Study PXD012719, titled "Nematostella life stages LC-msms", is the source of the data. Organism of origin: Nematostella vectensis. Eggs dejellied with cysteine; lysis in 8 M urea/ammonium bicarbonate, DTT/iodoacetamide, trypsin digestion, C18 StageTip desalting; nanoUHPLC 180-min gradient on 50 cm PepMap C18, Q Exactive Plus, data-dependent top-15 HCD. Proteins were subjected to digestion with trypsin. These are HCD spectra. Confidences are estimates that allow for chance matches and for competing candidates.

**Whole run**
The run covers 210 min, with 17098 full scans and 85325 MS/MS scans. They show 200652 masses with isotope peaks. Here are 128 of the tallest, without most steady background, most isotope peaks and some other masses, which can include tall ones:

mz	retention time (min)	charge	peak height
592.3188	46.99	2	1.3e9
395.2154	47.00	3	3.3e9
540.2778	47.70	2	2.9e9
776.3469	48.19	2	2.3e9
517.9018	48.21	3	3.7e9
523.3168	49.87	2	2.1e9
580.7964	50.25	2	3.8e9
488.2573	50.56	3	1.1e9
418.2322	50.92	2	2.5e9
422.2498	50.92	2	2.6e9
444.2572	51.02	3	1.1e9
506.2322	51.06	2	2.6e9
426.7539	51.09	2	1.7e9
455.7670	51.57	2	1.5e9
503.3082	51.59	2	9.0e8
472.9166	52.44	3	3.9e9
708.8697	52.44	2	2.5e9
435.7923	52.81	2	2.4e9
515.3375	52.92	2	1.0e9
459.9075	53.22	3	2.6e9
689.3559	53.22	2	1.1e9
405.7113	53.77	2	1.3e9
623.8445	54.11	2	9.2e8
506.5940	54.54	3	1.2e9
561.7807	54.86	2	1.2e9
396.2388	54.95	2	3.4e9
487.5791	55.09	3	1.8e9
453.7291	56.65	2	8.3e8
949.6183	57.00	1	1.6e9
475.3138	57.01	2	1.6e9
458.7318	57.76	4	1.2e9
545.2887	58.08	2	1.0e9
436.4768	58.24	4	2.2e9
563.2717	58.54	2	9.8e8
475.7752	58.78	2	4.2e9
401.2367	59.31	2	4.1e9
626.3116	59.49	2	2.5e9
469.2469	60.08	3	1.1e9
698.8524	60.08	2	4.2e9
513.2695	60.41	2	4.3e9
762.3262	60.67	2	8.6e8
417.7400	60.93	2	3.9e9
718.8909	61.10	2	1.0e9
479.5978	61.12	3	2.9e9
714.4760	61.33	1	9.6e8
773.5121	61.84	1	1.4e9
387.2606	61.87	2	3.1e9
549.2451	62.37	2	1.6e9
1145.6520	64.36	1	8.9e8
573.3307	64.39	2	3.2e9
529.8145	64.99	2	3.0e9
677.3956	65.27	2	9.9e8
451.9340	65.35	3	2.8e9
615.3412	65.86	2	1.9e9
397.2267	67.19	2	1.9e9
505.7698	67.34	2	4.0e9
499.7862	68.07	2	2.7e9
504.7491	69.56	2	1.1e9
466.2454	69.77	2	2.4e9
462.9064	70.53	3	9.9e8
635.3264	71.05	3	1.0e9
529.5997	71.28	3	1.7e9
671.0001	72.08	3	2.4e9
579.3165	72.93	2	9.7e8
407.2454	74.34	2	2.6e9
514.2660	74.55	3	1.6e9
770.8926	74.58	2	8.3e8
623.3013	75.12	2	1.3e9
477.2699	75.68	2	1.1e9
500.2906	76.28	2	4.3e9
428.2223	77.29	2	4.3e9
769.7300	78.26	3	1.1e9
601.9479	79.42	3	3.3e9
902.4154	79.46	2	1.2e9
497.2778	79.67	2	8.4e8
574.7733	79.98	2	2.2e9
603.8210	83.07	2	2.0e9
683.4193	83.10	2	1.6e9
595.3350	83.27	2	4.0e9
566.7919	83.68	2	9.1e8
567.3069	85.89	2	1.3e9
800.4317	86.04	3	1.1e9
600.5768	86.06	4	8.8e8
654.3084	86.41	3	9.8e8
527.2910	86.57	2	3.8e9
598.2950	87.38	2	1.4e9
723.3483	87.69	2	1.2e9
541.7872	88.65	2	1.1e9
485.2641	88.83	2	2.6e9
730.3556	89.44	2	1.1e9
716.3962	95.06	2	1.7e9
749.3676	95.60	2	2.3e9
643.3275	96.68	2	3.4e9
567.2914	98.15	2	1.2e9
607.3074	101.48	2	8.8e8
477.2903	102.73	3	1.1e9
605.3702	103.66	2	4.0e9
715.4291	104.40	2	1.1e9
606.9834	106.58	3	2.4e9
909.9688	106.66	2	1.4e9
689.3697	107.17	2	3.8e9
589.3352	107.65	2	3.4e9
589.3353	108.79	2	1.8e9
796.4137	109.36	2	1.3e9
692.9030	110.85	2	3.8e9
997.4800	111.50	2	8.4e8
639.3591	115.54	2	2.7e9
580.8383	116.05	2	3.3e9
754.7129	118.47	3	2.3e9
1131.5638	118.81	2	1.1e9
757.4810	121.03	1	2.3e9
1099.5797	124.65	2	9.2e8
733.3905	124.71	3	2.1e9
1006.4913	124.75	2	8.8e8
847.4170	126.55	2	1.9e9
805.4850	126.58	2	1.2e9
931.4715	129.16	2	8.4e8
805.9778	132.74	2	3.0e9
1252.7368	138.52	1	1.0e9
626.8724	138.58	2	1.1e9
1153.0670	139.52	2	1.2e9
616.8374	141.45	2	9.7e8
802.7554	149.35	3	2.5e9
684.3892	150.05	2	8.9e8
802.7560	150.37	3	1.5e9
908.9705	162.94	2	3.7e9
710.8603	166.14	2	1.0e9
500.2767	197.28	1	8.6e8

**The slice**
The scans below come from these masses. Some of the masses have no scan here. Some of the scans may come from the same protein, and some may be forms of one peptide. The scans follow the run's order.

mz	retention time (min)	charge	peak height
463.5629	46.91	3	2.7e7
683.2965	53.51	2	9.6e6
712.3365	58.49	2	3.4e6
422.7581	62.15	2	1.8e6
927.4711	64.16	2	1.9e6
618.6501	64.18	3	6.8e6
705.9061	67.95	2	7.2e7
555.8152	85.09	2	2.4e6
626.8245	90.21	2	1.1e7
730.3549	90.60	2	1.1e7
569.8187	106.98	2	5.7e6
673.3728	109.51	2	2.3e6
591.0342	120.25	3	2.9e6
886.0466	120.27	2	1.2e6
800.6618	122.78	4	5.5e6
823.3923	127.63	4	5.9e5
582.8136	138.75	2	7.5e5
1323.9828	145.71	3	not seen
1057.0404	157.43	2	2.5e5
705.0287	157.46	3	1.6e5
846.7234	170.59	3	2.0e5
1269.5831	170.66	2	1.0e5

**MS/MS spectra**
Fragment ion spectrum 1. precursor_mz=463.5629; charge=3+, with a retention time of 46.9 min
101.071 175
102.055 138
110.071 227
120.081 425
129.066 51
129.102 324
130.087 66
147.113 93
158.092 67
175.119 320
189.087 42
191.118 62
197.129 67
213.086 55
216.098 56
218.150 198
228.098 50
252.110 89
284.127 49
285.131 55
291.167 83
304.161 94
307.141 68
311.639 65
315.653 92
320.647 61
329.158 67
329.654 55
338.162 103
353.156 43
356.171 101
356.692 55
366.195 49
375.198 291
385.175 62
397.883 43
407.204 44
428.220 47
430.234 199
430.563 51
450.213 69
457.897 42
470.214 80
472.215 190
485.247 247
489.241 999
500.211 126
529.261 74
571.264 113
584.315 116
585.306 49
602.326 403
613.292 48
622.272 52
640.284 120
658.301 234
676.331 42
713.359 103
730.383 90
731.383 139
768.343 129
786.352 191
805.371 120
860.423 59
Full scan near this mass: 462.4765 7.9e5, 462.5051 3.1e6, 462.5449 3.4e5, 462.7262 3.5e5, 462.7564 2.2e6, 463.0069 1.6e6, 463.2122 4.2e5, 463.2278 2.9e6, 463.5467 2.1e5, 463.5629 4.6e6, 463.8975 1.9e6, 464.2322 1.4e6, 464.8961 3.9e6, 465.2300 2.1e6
Putative IDs: {"KGDEVEFVGHGSK": 0.95}
Explained peaks:
102.055: E immonium
110.071: H immonium
120.081: F immonium
129.102: y(1)-H2O
130.087: y(1)-NH3
147.113: y(1)
252.110: internal GHG
284.127: b(3)-NH3
291.167: y(3)
320.647: b(6)-H2O^2+
329.654: b(6)^2+
366.195: y(7)^2+
428.220: y(4)
485.247: y(5)
529.261: b(5)
584.315: y(6)
658.301: b(6)
731.383: y(7)
805.371: b(7)
860.423: y(8)
Probably co-isolated: AFHNTSQINAER (3+, m/z 463.23): y(1) 175.119, y(2) 304.161, b(3) 356.171, y(3) 375.198, b(4) 470.214, y(4) 489.241, b(5) 571.264, y(5) 602.326, y(6) 730.383, b(7) 786.352

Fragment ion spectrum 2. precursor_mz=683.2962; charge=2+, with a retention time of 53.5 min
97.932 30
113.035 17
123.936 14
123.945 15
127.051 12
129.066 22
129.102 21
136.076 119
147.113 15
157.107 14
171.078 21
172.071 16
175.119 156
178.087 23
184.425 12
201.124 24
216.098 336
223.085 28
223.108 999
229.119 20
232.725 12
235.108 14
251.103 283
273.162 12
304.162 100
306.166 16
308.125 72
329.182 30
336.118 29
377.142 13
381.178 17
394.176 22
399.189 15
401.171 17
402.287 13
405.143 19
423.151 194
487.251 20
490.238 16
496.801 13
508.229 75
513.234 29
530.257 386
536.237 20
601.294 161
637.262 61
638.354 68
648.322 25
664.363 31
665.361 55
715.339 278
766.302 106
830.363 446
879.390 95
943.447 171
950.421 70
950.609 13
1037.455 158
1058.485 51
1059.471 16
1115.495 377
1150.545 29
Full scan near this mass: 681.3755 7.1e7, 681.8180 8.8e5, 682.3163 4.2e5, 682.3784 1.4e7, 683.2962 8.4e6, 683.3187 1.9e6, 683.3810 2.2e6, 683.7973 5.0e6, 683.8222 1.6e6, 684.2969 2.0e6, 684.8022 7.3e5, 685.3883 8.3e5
Putative IDs: {"SYGDIDNAPEER": 0.99}
Explained peaks:
136.076: Y immonium
157.107: y(1)-H2O
175.119: y(1)
201.124: internal DI-CO
223.108: a(2)
229.119: internal DI
251.103: b(2)
304.162: y(2)
308.125: b(3)
336.118: internal YGD
405.143: b(4)-H2O
423.151: b(4)
513.234: y(4)-NH3
530.257: y(4)
536.237: b(5)
601.294: y(5)
715.339: y(6)
830.363: y(7)
943.447: y(8)
1058.485: y(9)
1115.495: y(10)

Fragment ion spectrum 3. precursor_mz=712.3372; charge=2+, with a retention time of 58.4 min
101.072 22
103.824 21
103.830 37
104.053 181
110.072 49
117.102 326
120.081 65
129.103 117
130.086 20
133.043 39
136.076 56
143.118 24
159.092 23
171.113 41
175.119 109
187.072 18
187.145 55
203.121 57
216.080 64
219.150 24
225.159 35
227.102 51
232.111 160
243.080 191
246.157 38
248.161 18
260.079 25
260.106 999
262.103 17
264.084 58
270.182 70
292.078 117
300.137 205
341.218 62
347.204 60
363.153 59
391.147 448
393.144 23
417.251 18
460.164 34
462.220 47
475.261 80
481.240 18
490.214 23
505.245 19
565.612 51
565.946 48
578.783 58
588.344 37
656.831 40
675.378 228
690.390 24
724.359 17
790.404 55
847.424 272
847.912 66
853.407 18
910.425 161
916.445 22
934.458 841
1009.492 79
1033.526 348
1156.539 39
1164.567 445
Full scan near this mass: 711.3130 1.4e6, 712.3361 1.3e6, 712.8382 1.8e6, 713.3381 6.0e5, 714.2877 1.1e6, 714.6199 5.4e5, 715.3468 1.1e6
Putative IDs: {"VC(cam)MVSGDSIQTAR": 0.99}
Explained peaks:
101.072: Q immonium
104.053: M immonium
133.043: C(cam) immonium
175.119: y(1)
232.111: a(2)
246.157: y(2)
260.106: b(2)
264.084: internal C(cam)M-CO
292.078: internal C(cam)M
347.204: y(3)
363.153: a(3)
391.147: b(3)
462.220: a(4)
475.261: y(4)
490.214: b(4)
588.344: y(5)
675.378: y(6)
790.404: y(7)
847.424: y(8)
916.445: y(9)-H2O
934.458: y(9)
1033.526: y(10)
1164.567: y(11)

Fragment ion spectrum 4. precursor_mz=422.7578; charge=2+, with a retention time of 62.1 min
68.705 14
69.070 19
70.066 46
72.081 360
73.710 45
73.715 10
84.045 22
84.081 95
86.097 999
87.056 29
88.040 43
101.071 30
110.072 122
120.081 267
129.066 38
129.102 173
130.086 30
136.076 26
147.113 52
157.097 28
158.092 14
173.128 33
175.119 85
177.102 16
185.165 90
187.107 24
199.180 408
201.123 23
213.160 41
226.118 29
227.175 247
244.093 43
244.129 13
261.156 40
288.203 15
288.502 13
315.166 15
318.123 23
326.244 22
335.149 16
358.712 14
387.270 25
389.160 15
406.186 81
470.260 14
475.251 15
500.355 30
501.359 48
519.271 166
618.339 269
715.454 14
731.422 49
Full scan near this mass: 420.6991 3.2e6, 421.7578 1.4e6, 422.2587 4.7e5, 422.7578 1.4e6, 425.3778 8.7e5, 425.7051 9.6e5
Putative IDs: {"ILVLAC(cam)R": 0.99}
Explained peaks:
72.081: V immonium
86.097: L/I immonium
158.092: y(1)-NH3
175.119: y(1)
185.165: internal LV-CO
199.180: a(2)
213.160: internal LV
227.175: b(2)
318.123: y(2)-NH3
326.244: b(3)
335.149: y(2)
389.160: y(3)-NH3
406.186: y(3)
519.271: y(4)
618.339: y(5)
731.422: y(6)

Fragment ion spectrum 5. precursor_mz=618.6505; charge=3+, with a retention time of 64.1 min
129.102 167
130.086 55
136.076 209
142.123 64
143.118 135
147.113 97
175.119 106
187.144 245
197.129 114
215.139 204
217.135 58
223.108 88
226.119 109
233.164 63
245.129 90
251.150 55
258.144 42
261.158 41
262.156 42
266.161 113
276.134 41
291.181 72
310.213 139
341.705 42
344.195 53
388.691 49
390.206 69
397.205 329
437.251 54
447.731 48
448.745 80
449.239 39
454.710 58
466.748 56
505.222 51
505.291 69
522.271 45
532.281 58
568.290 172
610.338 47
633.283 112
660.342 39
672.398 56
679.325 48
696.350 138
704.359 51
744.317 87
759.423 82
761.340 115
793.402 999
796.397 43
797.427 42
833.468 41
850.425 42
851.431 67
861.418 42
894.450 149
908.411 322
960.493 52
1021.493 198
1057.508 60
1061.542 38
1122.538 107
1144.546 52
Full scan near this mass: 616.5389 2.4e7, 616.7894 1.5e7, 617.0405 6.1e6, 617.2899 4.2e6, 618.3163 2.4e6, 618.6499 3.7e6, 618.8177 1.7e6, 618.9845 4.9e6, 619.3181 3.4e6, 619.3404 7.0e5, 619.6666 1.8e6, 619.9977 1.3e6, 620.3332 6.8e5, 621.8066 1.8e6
Putative IDs: {"HKPFVTSYTPQMYVR": 0.99}
Explained peaks:
136.076: Y immonium
175.119: y(1)
217.135: internal PF-CO
226.119: internal PQ
245.129: internal PF
266.161: b(2)
276.134: y(4)-NH3^2+
344.195: internal PFV
388.691: y(6)-NH3^2+
397.205: y(6)^2+
437.251: y(3)
447.731: y(7)^2+
522.271: b(9)-H2O^2+
568.290: y(4)
679.325: y(5)-NH3
696.350: y(5)
793.402: y(6)
797.427: b(7)
850.425: y(14)-NH3^2+
894.450: y(7)
960.493: b(8)
1057.508: y(8)
1061.542: b(9)
1144.546: y(9)

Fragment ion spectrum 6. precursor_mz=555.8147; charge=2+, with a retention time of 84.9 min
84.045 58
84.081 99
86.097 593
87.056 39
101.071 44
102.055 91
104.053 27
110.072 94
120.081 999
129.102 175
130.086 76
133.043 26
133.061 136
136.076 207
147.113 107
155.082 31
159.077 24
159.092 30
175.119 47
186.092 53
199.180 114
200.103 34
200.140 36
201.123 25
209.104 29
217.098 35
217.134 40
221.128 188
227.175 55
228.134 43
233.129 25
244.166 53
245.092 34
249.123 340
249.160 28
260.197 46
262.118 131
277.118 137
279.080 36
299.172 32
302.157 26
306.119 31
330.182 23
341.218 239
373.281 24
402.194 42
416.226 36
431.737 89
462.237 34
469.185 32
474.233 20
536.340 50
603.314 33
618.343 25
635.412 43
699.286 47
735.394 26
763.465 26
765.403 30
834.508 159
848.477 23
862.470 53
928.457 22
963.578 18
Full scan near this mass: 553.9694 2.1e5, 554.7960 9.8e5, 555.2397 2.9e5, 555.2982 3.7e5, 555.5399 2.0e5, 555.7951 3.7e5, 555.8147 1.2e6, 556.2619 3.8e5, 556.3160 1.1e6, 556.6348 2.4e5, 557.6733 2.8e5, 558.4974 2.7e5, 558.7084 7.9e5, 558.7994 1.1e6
Putative IDs: {"FEAQVYILK": 0.99}
Explained peaks:
84.045: E-H2O immonium
84.081: K-NH3 immonium
86.097: L/I immonium
101.071: Q immonium
102.055: E immonium
120.081: F immonium
129.102: y(1)-H2O
130.086: y(1)-NH3
136.076: Y immonium
147.113: y(1)
199.180: internal IL-CO
200.103: internal AQ
200.140: internal QV-CO
227.175: internal IL
228.134: internal QV
249.123: a(2)
260.197: y(2)
277.118: b(2)
299.172: internal AQV
373.281: y(3)
462.237: internal AQVY
536.340: y(4)
635.412: y(5)
763.465: y(6)
834.508: y(7)

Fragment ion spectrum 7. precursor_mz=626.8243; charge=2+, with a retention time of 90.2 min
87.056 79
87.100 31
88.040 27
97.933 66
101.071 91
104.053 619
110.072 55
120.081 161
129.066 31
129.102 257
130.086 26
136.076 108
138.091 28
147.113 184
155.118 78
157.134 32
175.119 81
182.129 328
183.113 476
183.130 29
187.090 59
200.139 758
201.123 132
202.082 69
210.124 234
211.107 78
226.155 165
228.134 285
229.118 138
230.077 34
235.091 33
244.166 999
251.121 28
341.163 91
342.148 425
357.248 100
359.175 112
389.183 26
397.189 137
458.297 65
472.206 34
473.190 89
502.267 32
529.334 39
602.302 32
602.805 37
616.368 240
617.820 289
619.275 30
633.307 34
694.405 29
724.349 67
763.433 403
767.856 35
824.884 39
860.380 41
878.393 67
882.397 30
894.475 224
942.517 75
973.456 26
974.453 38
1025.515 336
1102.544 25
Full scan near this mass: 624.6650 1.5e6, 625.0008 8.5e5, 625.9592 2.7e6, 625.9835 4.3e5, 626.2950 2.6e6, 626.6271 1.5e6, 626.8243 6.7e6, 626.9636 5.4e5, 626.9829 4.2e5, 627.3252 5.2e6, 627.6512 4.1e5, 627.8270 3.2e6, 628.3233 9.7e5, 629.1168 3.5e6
Putative IDs: {"QVMMFSATLPK": 0.99}
Explained peaks:
101.071: a(1)
104.053: M immonium
120.081: F immonium
129.102: y(1)-H2O
130.086: y(1)-NH3
147.113: y(1)
200.139: a(2)
210.124: b(2)-H2O
211.107: b(2)-NH3
226.155: y(2)-H2O
228.134: b(2)
244.166: y(2)
341.163: b(3)-H2O
342.148: b(3)-NH3
357.248: y(3)
359.175: b(3)
458.297: y(4)
472.206: b(4)-H2O
473.190: b(4)-NH3
529.334: y(5)
616.368: y(6)
617.820: prec-H2O^2+
619.275: b(5)-H2O
763.433: y(7)
878.393: b(8)-H2O
894.475: y(8)
1025.515: y(9)

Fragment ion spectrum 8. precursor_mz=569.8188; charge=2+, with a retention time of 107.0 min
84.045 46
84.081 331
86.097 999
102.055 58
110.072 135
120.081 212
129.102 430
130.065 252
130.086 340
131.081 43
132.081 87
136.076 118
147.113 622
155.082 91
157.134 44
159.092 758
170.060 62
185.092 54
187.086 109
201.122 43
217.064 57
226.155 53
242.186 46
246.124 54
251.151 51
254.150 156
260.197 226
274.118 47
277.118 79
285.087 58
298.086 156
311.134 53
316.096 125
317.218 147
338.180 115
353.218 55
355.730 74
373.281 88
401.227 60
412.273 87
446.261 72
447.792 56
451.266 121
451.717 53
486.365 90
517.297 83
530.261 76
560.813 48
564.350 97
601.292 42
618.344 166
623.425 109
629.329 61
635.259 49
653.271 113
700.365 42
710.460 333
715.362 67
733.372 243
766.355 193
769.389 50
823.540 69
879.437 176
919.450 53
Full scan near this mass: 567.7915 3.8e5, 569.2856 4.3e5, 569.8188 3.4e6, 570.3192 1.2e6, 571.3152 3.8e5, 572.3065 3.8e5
Putative IDs: {"C(pyrocam)TALSHLLLK": 0.75}
Explained peaks:
84.081: K-NH3 immonium
86.097: L/I immonium
110.072: H immonium
129.102: y(1)-H2O
130.086: y(1)-NH3
147.113: y(1)
201.122: internal LS
217.064: a(2)
242.186: y(2)-H2O
251.151: internal HL
260.197: y(2)
298.086: b(3)-H2O
316.096: b(3)
338.180: internal LSH
355.730: y(6)^2+
373.281: y(3)
412.273: y(7)^2+
447.792: y(8)^2+
451.266: internal LSHL
486.365: y(4)
560.813: prec-H2O^2+
623.425: y(5)
635.259: b(6)-H2O
653.271: b(6)
710.460: y(6)
766.355: b(7)
823.540: y(7)
879.437: b(8)

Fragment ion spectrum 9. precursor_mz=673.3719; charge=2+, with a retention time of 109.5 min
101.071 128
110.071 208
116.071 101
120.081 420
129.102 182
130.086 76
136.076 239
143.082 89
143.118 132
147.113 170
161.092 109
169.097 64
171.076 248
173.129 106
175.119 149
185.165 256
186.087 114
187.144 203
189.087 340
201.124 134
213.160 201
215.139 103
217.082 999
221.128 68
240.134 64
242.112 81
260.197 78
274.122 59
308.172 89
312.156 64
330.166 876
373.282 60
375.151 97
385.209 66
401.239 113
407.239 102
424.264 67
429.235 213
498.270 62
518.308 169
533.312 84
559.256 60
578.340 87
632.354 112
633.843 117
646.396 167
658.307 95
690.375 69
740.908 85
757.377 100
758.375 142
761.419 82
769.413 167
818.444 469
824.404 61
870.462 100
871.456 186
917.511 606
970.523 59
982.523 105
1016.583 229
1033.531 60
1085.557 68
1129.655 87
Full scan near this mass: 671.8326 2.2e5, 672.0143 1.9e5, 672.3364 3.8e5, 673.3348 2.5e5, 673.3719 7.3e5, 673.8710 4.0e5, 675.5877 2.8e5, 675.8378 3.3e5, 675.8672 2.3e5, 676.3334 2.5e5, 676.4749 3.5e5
Putative IDs: {"SELVVGDLC(cam)LLK": 0.99}
Explained peaks:
129.102: y(1)-H2O
130.086: y(1)-NH3
147.113: y(1)
185.165: internal LV-CO
189.087: a(2)
213.160: internal LV
217.082: b(2)
260.197: y(2)
274.122: internal LC(cam)
312.156: b(3)-H2O
330.166: b(3)
373.282: y(3)
385.209: internal VGDL
401.239: a(4)
429.235: b(4)
533.312: y(4)
646.396: y(5)
761.419: y(6)
818.444: y(7)
917.511: y(8)
1016.583: y(9)
1129.655: y(10)

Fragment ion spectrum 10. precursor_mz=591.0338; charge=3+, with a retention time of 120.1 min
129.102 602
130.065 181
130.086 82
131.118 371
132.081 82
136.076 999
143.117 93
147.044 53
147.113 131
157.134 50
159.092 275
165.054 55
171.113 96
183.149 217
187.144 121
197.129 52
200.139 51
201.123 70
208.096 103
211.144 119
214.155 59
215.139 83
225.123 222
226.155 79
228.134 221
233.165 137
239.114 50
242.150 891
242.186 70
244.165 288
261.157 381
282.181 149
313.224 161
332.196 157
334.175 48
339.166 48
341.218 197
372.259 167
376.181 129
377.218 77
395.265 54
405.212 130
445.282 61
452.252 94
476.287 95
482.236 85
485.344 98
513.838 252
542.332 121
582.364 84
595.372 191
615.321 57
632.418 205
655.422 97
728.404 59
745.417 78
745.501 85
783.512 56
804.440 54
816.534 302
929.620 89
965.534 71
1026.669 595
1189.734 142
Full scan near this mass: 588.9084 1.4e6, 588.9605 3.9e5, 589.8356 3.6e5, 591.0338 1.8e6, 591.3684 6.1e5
Putative IDs: {"LQVAGLYPIAIFIKPK": 0.99}
Explained peaks:
129.102: y(1)-H2O
130.086: y(1)-NH3
136.076: Y immonium
143.117: internal VA-CO
147.113: y(1)
171.113: internal VA
183.149: internal PI-CO
200.139: internal QV-CO
211.144: internal PI
214.155: a(2)
225.123: b(2)-NH3
226.155: y(2)-H2O
228.134: internal QV
242.150: b(2)
242.186: internal IK
244.165: y(2)
282.181: internal PIA
313.224: a(3)
332.196: internal AIF
334.175: internal GLY
341.218: b(3)
372.259: y(3)
395.265: internal PIAI
405.212: internal AGLY
445.282: internal IAIF
452.252: b(5)-NH3
485.344: y(4)
513.838: y(9)^2+
542.332: internal PIAIF
582.364: b(6)
595.372: y(10)^2+
632.418: y(5)
655.422: internal PIAIFI
728.404: b(7)-NH3
745.417: b(7)
745.501: y(6)
816.534: y(7)
929.620: y(8)
1026.669: y(9)
1189.734: y(10)

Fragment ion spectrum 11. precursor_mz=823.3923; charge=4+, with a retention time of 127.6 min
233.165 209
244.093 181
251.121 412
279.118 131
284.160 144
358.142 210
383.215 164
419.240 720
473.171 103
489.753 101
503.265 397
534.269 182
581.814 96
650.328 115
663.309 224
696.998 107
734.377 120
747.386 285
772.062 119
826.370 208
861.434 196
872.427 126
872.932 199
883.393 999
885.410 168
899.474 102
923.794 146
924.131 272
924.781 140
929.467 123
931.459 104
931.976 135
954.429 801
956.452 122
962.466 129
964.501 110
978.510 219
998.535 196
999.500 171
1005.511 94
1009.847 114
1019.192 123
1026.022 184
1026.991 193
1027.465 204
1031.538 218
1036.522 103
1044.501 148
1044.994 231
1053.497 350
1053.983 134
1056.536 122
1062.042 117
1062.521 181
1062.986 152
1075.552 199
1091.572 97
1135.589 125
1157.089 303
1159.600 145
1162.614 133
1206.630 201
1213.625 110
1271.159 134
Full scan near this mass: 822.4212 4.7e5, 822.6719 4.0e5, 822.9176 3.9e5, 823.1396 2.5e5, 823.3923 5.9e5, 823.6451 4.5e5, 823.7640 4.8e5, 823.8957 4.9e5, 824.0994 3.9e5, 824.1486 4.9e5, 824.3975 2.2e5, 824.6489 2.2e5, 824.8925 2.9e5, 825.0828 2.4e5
Putative IDs: {"FMQDPMEVYVDDETKLTLHGLQQYYVK": 0.90}
Explained peaks:
251.121: a(2)
279.118: b(2)
923.794: y(23)^3+
924.131: y(23)^3+ M+1
998.535: y(8)
1026.022: y(17)^2+
1075.552: y(18)^2+
1135.589: y(9)
1157.089: y(19)^2+
1206.630: y(20)^2+
1271.159: y(21)^2+

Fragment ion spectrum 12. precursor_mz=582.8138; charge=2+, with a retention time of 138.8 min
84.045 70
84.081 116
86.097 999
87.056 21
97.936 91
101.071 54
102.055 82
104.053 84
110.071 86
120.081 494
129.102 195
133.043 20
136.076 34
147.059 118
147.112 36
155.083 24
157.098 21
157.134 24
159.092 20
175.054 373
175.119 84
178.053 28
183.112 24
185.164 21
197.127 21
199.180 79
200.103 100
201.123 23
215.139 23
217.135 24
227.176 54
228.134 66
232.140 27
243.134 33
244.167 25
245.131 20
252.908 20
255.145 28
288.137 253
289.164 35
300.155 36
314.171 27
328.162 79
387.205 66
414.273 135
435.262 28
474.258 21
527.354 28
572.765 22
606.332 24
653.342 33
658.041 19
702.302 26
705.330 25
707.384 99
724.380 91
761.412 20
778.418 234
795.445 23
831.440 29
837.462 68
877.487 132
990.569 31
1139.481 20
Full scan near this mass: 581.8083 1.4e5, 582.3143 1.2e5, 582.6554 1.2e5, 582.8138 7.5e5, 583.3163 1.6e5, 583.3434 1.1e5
Putative IDs: {"(carb)-MLVATNLFGR": 0.90}
Explained peaks:
86.097: L/I immonium
87.056: N immonium
104.053: M immonium
120.081: F immonium
147.059: a(1)
175.054: b(1)
175.119: y(1)
228.134: internal NL
232.140: y(2)
288.137: b(2)
387.205: b(3)
606.332: y(5)
707.384: y(6)
778.418: y(7)
877.487: y(8)
990.569: y(9)

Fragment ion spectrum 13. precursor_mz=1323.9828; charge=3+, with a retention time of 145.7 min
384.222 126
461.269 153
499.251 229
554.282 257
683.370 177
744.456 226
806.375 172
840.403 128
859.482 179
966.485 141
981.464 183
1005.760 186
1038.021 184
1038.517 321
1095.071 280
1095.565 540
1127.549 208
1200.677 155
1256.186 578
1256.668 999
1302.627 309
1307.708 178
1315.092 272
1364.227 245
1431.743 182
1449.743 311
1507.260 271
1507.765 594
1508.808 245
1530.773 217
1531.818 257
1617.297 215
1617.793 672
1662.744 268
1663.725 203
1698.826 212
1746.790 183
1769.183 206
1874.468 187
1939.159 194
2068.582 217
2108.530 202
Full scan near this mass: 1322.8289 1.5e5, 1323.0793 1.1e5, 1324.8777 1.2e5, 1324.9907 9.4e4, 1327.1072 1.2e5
Putative IDs: {"ELLSEYGYDGDNTPIIIGSALC(cam)ALEGKN(deam)DDLGINSIK with an M+1 precursor": 0.45, "ELLSEYGYDGDNTPIIIGSALC(cam)ALEGKNDDLGINSIK with an M+2 precursor": 0.45}
Explained peaks, assuming the first:
461.269: y(4)
554.282: b(5)-H2O
744.456: y(7)
859.482: y(8)
966.485: y(18)^2+
1038.517: y(20)^2+
1095.071: y(21)^2+
1095.565: y(21)^2+ M+1
1256.668: y(24)^2+
1364.227: y(26)^2+
1507.765: y(29)^2+
1617.793: y(31)^2+

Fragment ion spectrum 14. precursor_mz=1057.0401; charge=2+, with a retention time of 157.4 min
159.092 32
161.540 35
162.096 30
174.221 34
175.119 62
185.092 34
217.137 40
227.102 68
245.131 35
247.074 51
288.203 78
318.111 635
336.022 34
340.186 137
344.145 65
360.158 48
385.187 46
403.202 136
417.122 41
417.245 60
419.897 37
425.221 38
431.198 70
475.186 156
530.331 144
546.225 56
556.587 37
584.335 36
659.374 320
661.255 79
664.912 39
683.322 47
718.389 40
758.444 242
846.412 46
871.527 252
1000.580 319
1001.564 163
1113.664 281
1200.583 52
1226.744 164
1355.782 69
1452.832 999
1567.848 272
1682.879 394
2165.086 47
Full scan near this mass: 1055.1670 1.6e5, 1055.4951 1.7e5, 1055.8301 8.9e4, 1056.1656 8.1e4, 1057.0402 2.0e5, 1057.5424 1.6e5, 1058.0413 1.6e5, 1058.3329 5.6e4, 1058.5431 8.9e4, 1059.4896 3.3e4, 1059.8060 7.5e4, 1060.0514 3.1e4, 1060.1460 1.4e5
Putative IDs: {"ADMIDDPELLELVELELR": 0.99}
Explained peaks:
175.119: y(1)
217.137: internal MI-CO
227.102: internal PE
245.131: internal MI
247.074: internal DM
288.203: y(2)
318.111: b(3)
340.186: internal PEL
344.145: internal IDD
360.158: internal DMI
403.202: a(4)
417.245: y(3)
431.198: b(4)
475.186: internal DMID
530.331: y(4)
546.225: b(5)
659.374: y(5)
661.255: b(6)
758.444: y(6)
871.527: y(7)
1000.580: y(8)
1113.664: y(9)
1226.744: y(10)
1355.782: y(11)
1452.832: y(12)
1567.848: y(13)
1682.879: y(14)

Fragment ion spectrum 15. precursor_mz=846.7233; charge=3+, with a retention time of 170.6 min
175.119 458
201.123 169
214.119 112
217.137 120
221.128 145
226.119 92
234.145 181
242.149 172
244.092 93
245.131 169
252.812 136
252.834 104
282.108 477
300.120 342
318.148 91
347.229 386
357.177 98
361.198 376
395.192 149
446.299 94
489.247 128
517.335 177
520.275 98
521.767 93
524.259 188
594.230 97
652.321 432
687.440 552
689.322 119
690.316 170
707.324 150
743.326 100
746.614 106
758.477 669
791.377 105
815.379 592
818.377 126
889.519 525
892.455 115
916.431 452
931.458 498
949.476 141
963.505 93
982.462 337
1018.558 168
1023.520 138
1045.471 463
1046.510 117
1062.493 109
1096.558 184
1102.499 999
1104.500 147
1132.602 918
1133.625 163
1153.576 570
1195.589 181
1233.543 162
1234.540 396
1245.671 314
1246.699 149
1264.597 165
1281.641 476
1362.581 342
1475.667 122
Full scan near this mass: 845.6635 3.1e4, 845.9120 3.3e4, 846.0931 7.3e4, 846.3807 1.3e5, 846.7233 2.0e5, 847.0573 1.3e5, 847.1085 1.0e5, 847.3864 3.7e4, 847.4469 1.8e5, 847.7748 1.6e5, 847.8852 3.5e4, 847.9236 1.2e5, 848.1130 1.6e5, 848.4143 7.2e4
Putative IDs: {"TDC(cam)SLLQLMLEMGETYQYWR with an M+1 precursor": 0.99}
Explained peaks:
175.119: y(1)
318.148: y(4)-NH3^2+
361.198: y(2)
524.259: y(3)
652.321: y(4)
690.316: b(6)
815.379: y(5)
818.377: b(7)
916.431: y(6)
931.458: b(8)
1045.471: y(7)
1062.493: b(9)
1102.499: y(8)
1233.543: y(9)
1234.540: y(9) M+1
1362.581: y(10)
1475.667: y(11)

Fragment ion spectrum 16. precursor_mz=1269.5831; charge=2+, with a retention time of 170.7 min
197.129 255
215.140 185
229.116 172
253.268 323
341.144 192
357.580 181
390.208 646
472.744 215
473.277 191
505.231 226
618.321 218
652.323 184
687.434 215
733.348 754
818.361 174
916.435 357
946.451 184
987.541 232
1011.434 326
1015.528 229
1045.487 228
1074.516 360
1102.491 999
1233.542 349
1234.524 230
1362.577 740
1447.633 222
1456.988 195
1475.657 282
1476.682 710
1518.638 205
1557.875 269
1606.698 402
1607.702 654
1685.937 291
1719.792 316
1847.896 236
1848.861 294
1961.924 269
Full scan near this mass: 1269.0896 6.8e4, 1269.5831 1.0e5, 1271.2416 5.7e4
Putative IDs: {"TDC(cam)SLLQLMLEMGETYQYWR with an M+1 precursor": 0.85}
Explained peaks:
652.323: y(4)
818.361: b(7)
916.435: y(6)
1045.487: y(7)
1102.491: y(8)
1233.542: y(9)
1362.577: y(10)
1475.657: y(11)
1606.698: y(12)
1607.702: y(12) M+1
1719.792: y(13)

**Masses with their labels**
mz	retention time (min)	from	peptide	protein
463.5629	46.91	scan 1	KGDEVEFVGHGSK	Elongation factor Tu (A7S8T2)
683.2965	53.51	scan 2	SYGDIDNAPEER	Elongation factor Tu (A7S8T2)
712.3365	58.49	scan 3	VC(cam)MVSGDSIQTAR	Calcium-transporting ATPase (A7S3H9)
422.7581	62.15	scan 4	ILVLAC(cam)R	Calcium-transporting ATPase (A7S3H9)
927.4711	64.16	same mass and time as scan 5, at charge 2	HKPFVTSYTPQMYVR	Elongation factor Tu (A7S8T2)
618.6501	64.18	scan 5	HKPFVTSYTPQMYVR	Elongation factor Tu (A7S8T2)
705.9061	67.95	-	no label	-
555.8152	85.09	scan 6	FEAQVYILK	Elongation factor Tu (A7S8T2)
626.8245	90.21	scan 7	QVMMFSATLPK	RNA helicase (A7RYW1)
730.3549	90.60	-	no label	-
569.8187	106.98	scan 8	C(pyrocam)TALSHLLLK (uncertain)	RNA helicase (A7RYW1), if the peptide is right
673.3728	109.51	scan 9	SELVVGDLC(cam)LLK	Calcium-transporting ATPase (A7S3H9)
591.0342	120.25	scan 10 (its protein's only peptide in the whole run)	LQVAGLYPIAIFIKPK	Uncharacterized protein (A7RR66) (rests on one peptide)
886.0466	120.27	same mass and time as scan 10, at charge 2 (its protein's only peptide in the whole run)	LQVAGLYPIAIFIKPK	Uncharacterized protein (A7RR66) (rests on one peptide)
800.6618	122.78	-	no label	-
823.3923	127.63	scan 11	FMQDPMEVYVDDETKLTLHGLQQYYVK	RNA helicase (A7RYW1)
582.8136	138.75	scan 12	(carb)-MLVATNLFGR	RNA helicase (A7RYW1)
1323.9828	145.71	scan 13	ELLSEYGYDGDNTPIIIGSALC(cam)ALEGKN(deam)DDLGINSIK with an M+1 precursor (uncertain)	Elongation factor Tu (A7S8T2)
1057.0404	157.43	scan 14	ADMIDDPELLELVELELR	Elongation factor Tu (A7S8T2)
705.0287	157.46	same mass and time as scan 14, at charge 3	ADMIDDPELLELVELELR	Elongation factor Tu (A7S8T2)
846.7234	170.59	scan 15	TDC(cam)SLLQLMLEMGETYQYWR with an M+1 precursor	Calcium-transporting ATPase (A7S3H9)
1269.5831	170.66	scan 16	TDC(cam)SLLQLMLEMGETYQYWR with an M+1 precursor	Calcium-transporting ATPase (A7S3H9)

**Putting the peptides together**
- Scans 1, 2, 5, 6, 13 and 14: 6 peptides of Elongation factor Tu (NEMVEDRAFT_v1g229673, A7S8T2). These scans cover residues 49-60, 146-200, 249-261, 315-323 and 330-344 of its 404 residues.
- Scans 3, 4, 9, 15 and 16: 4 peptides of Calcium-transporting ATPase (NEMVEDRAFT_v1g166010, A7S3H9). These scans cover residues 184-195, 482-501, 584-590 and 640-652 of its 1075 residues.
- Scans 7, 11 and 12: 3 peptides of RNA helicase (NEMVEDRAFT_v1g236766, A7RYW1). These scans cover residues 225-235, 244-270 and 342-351 of its 429 residues. Scan 8 may belong here too.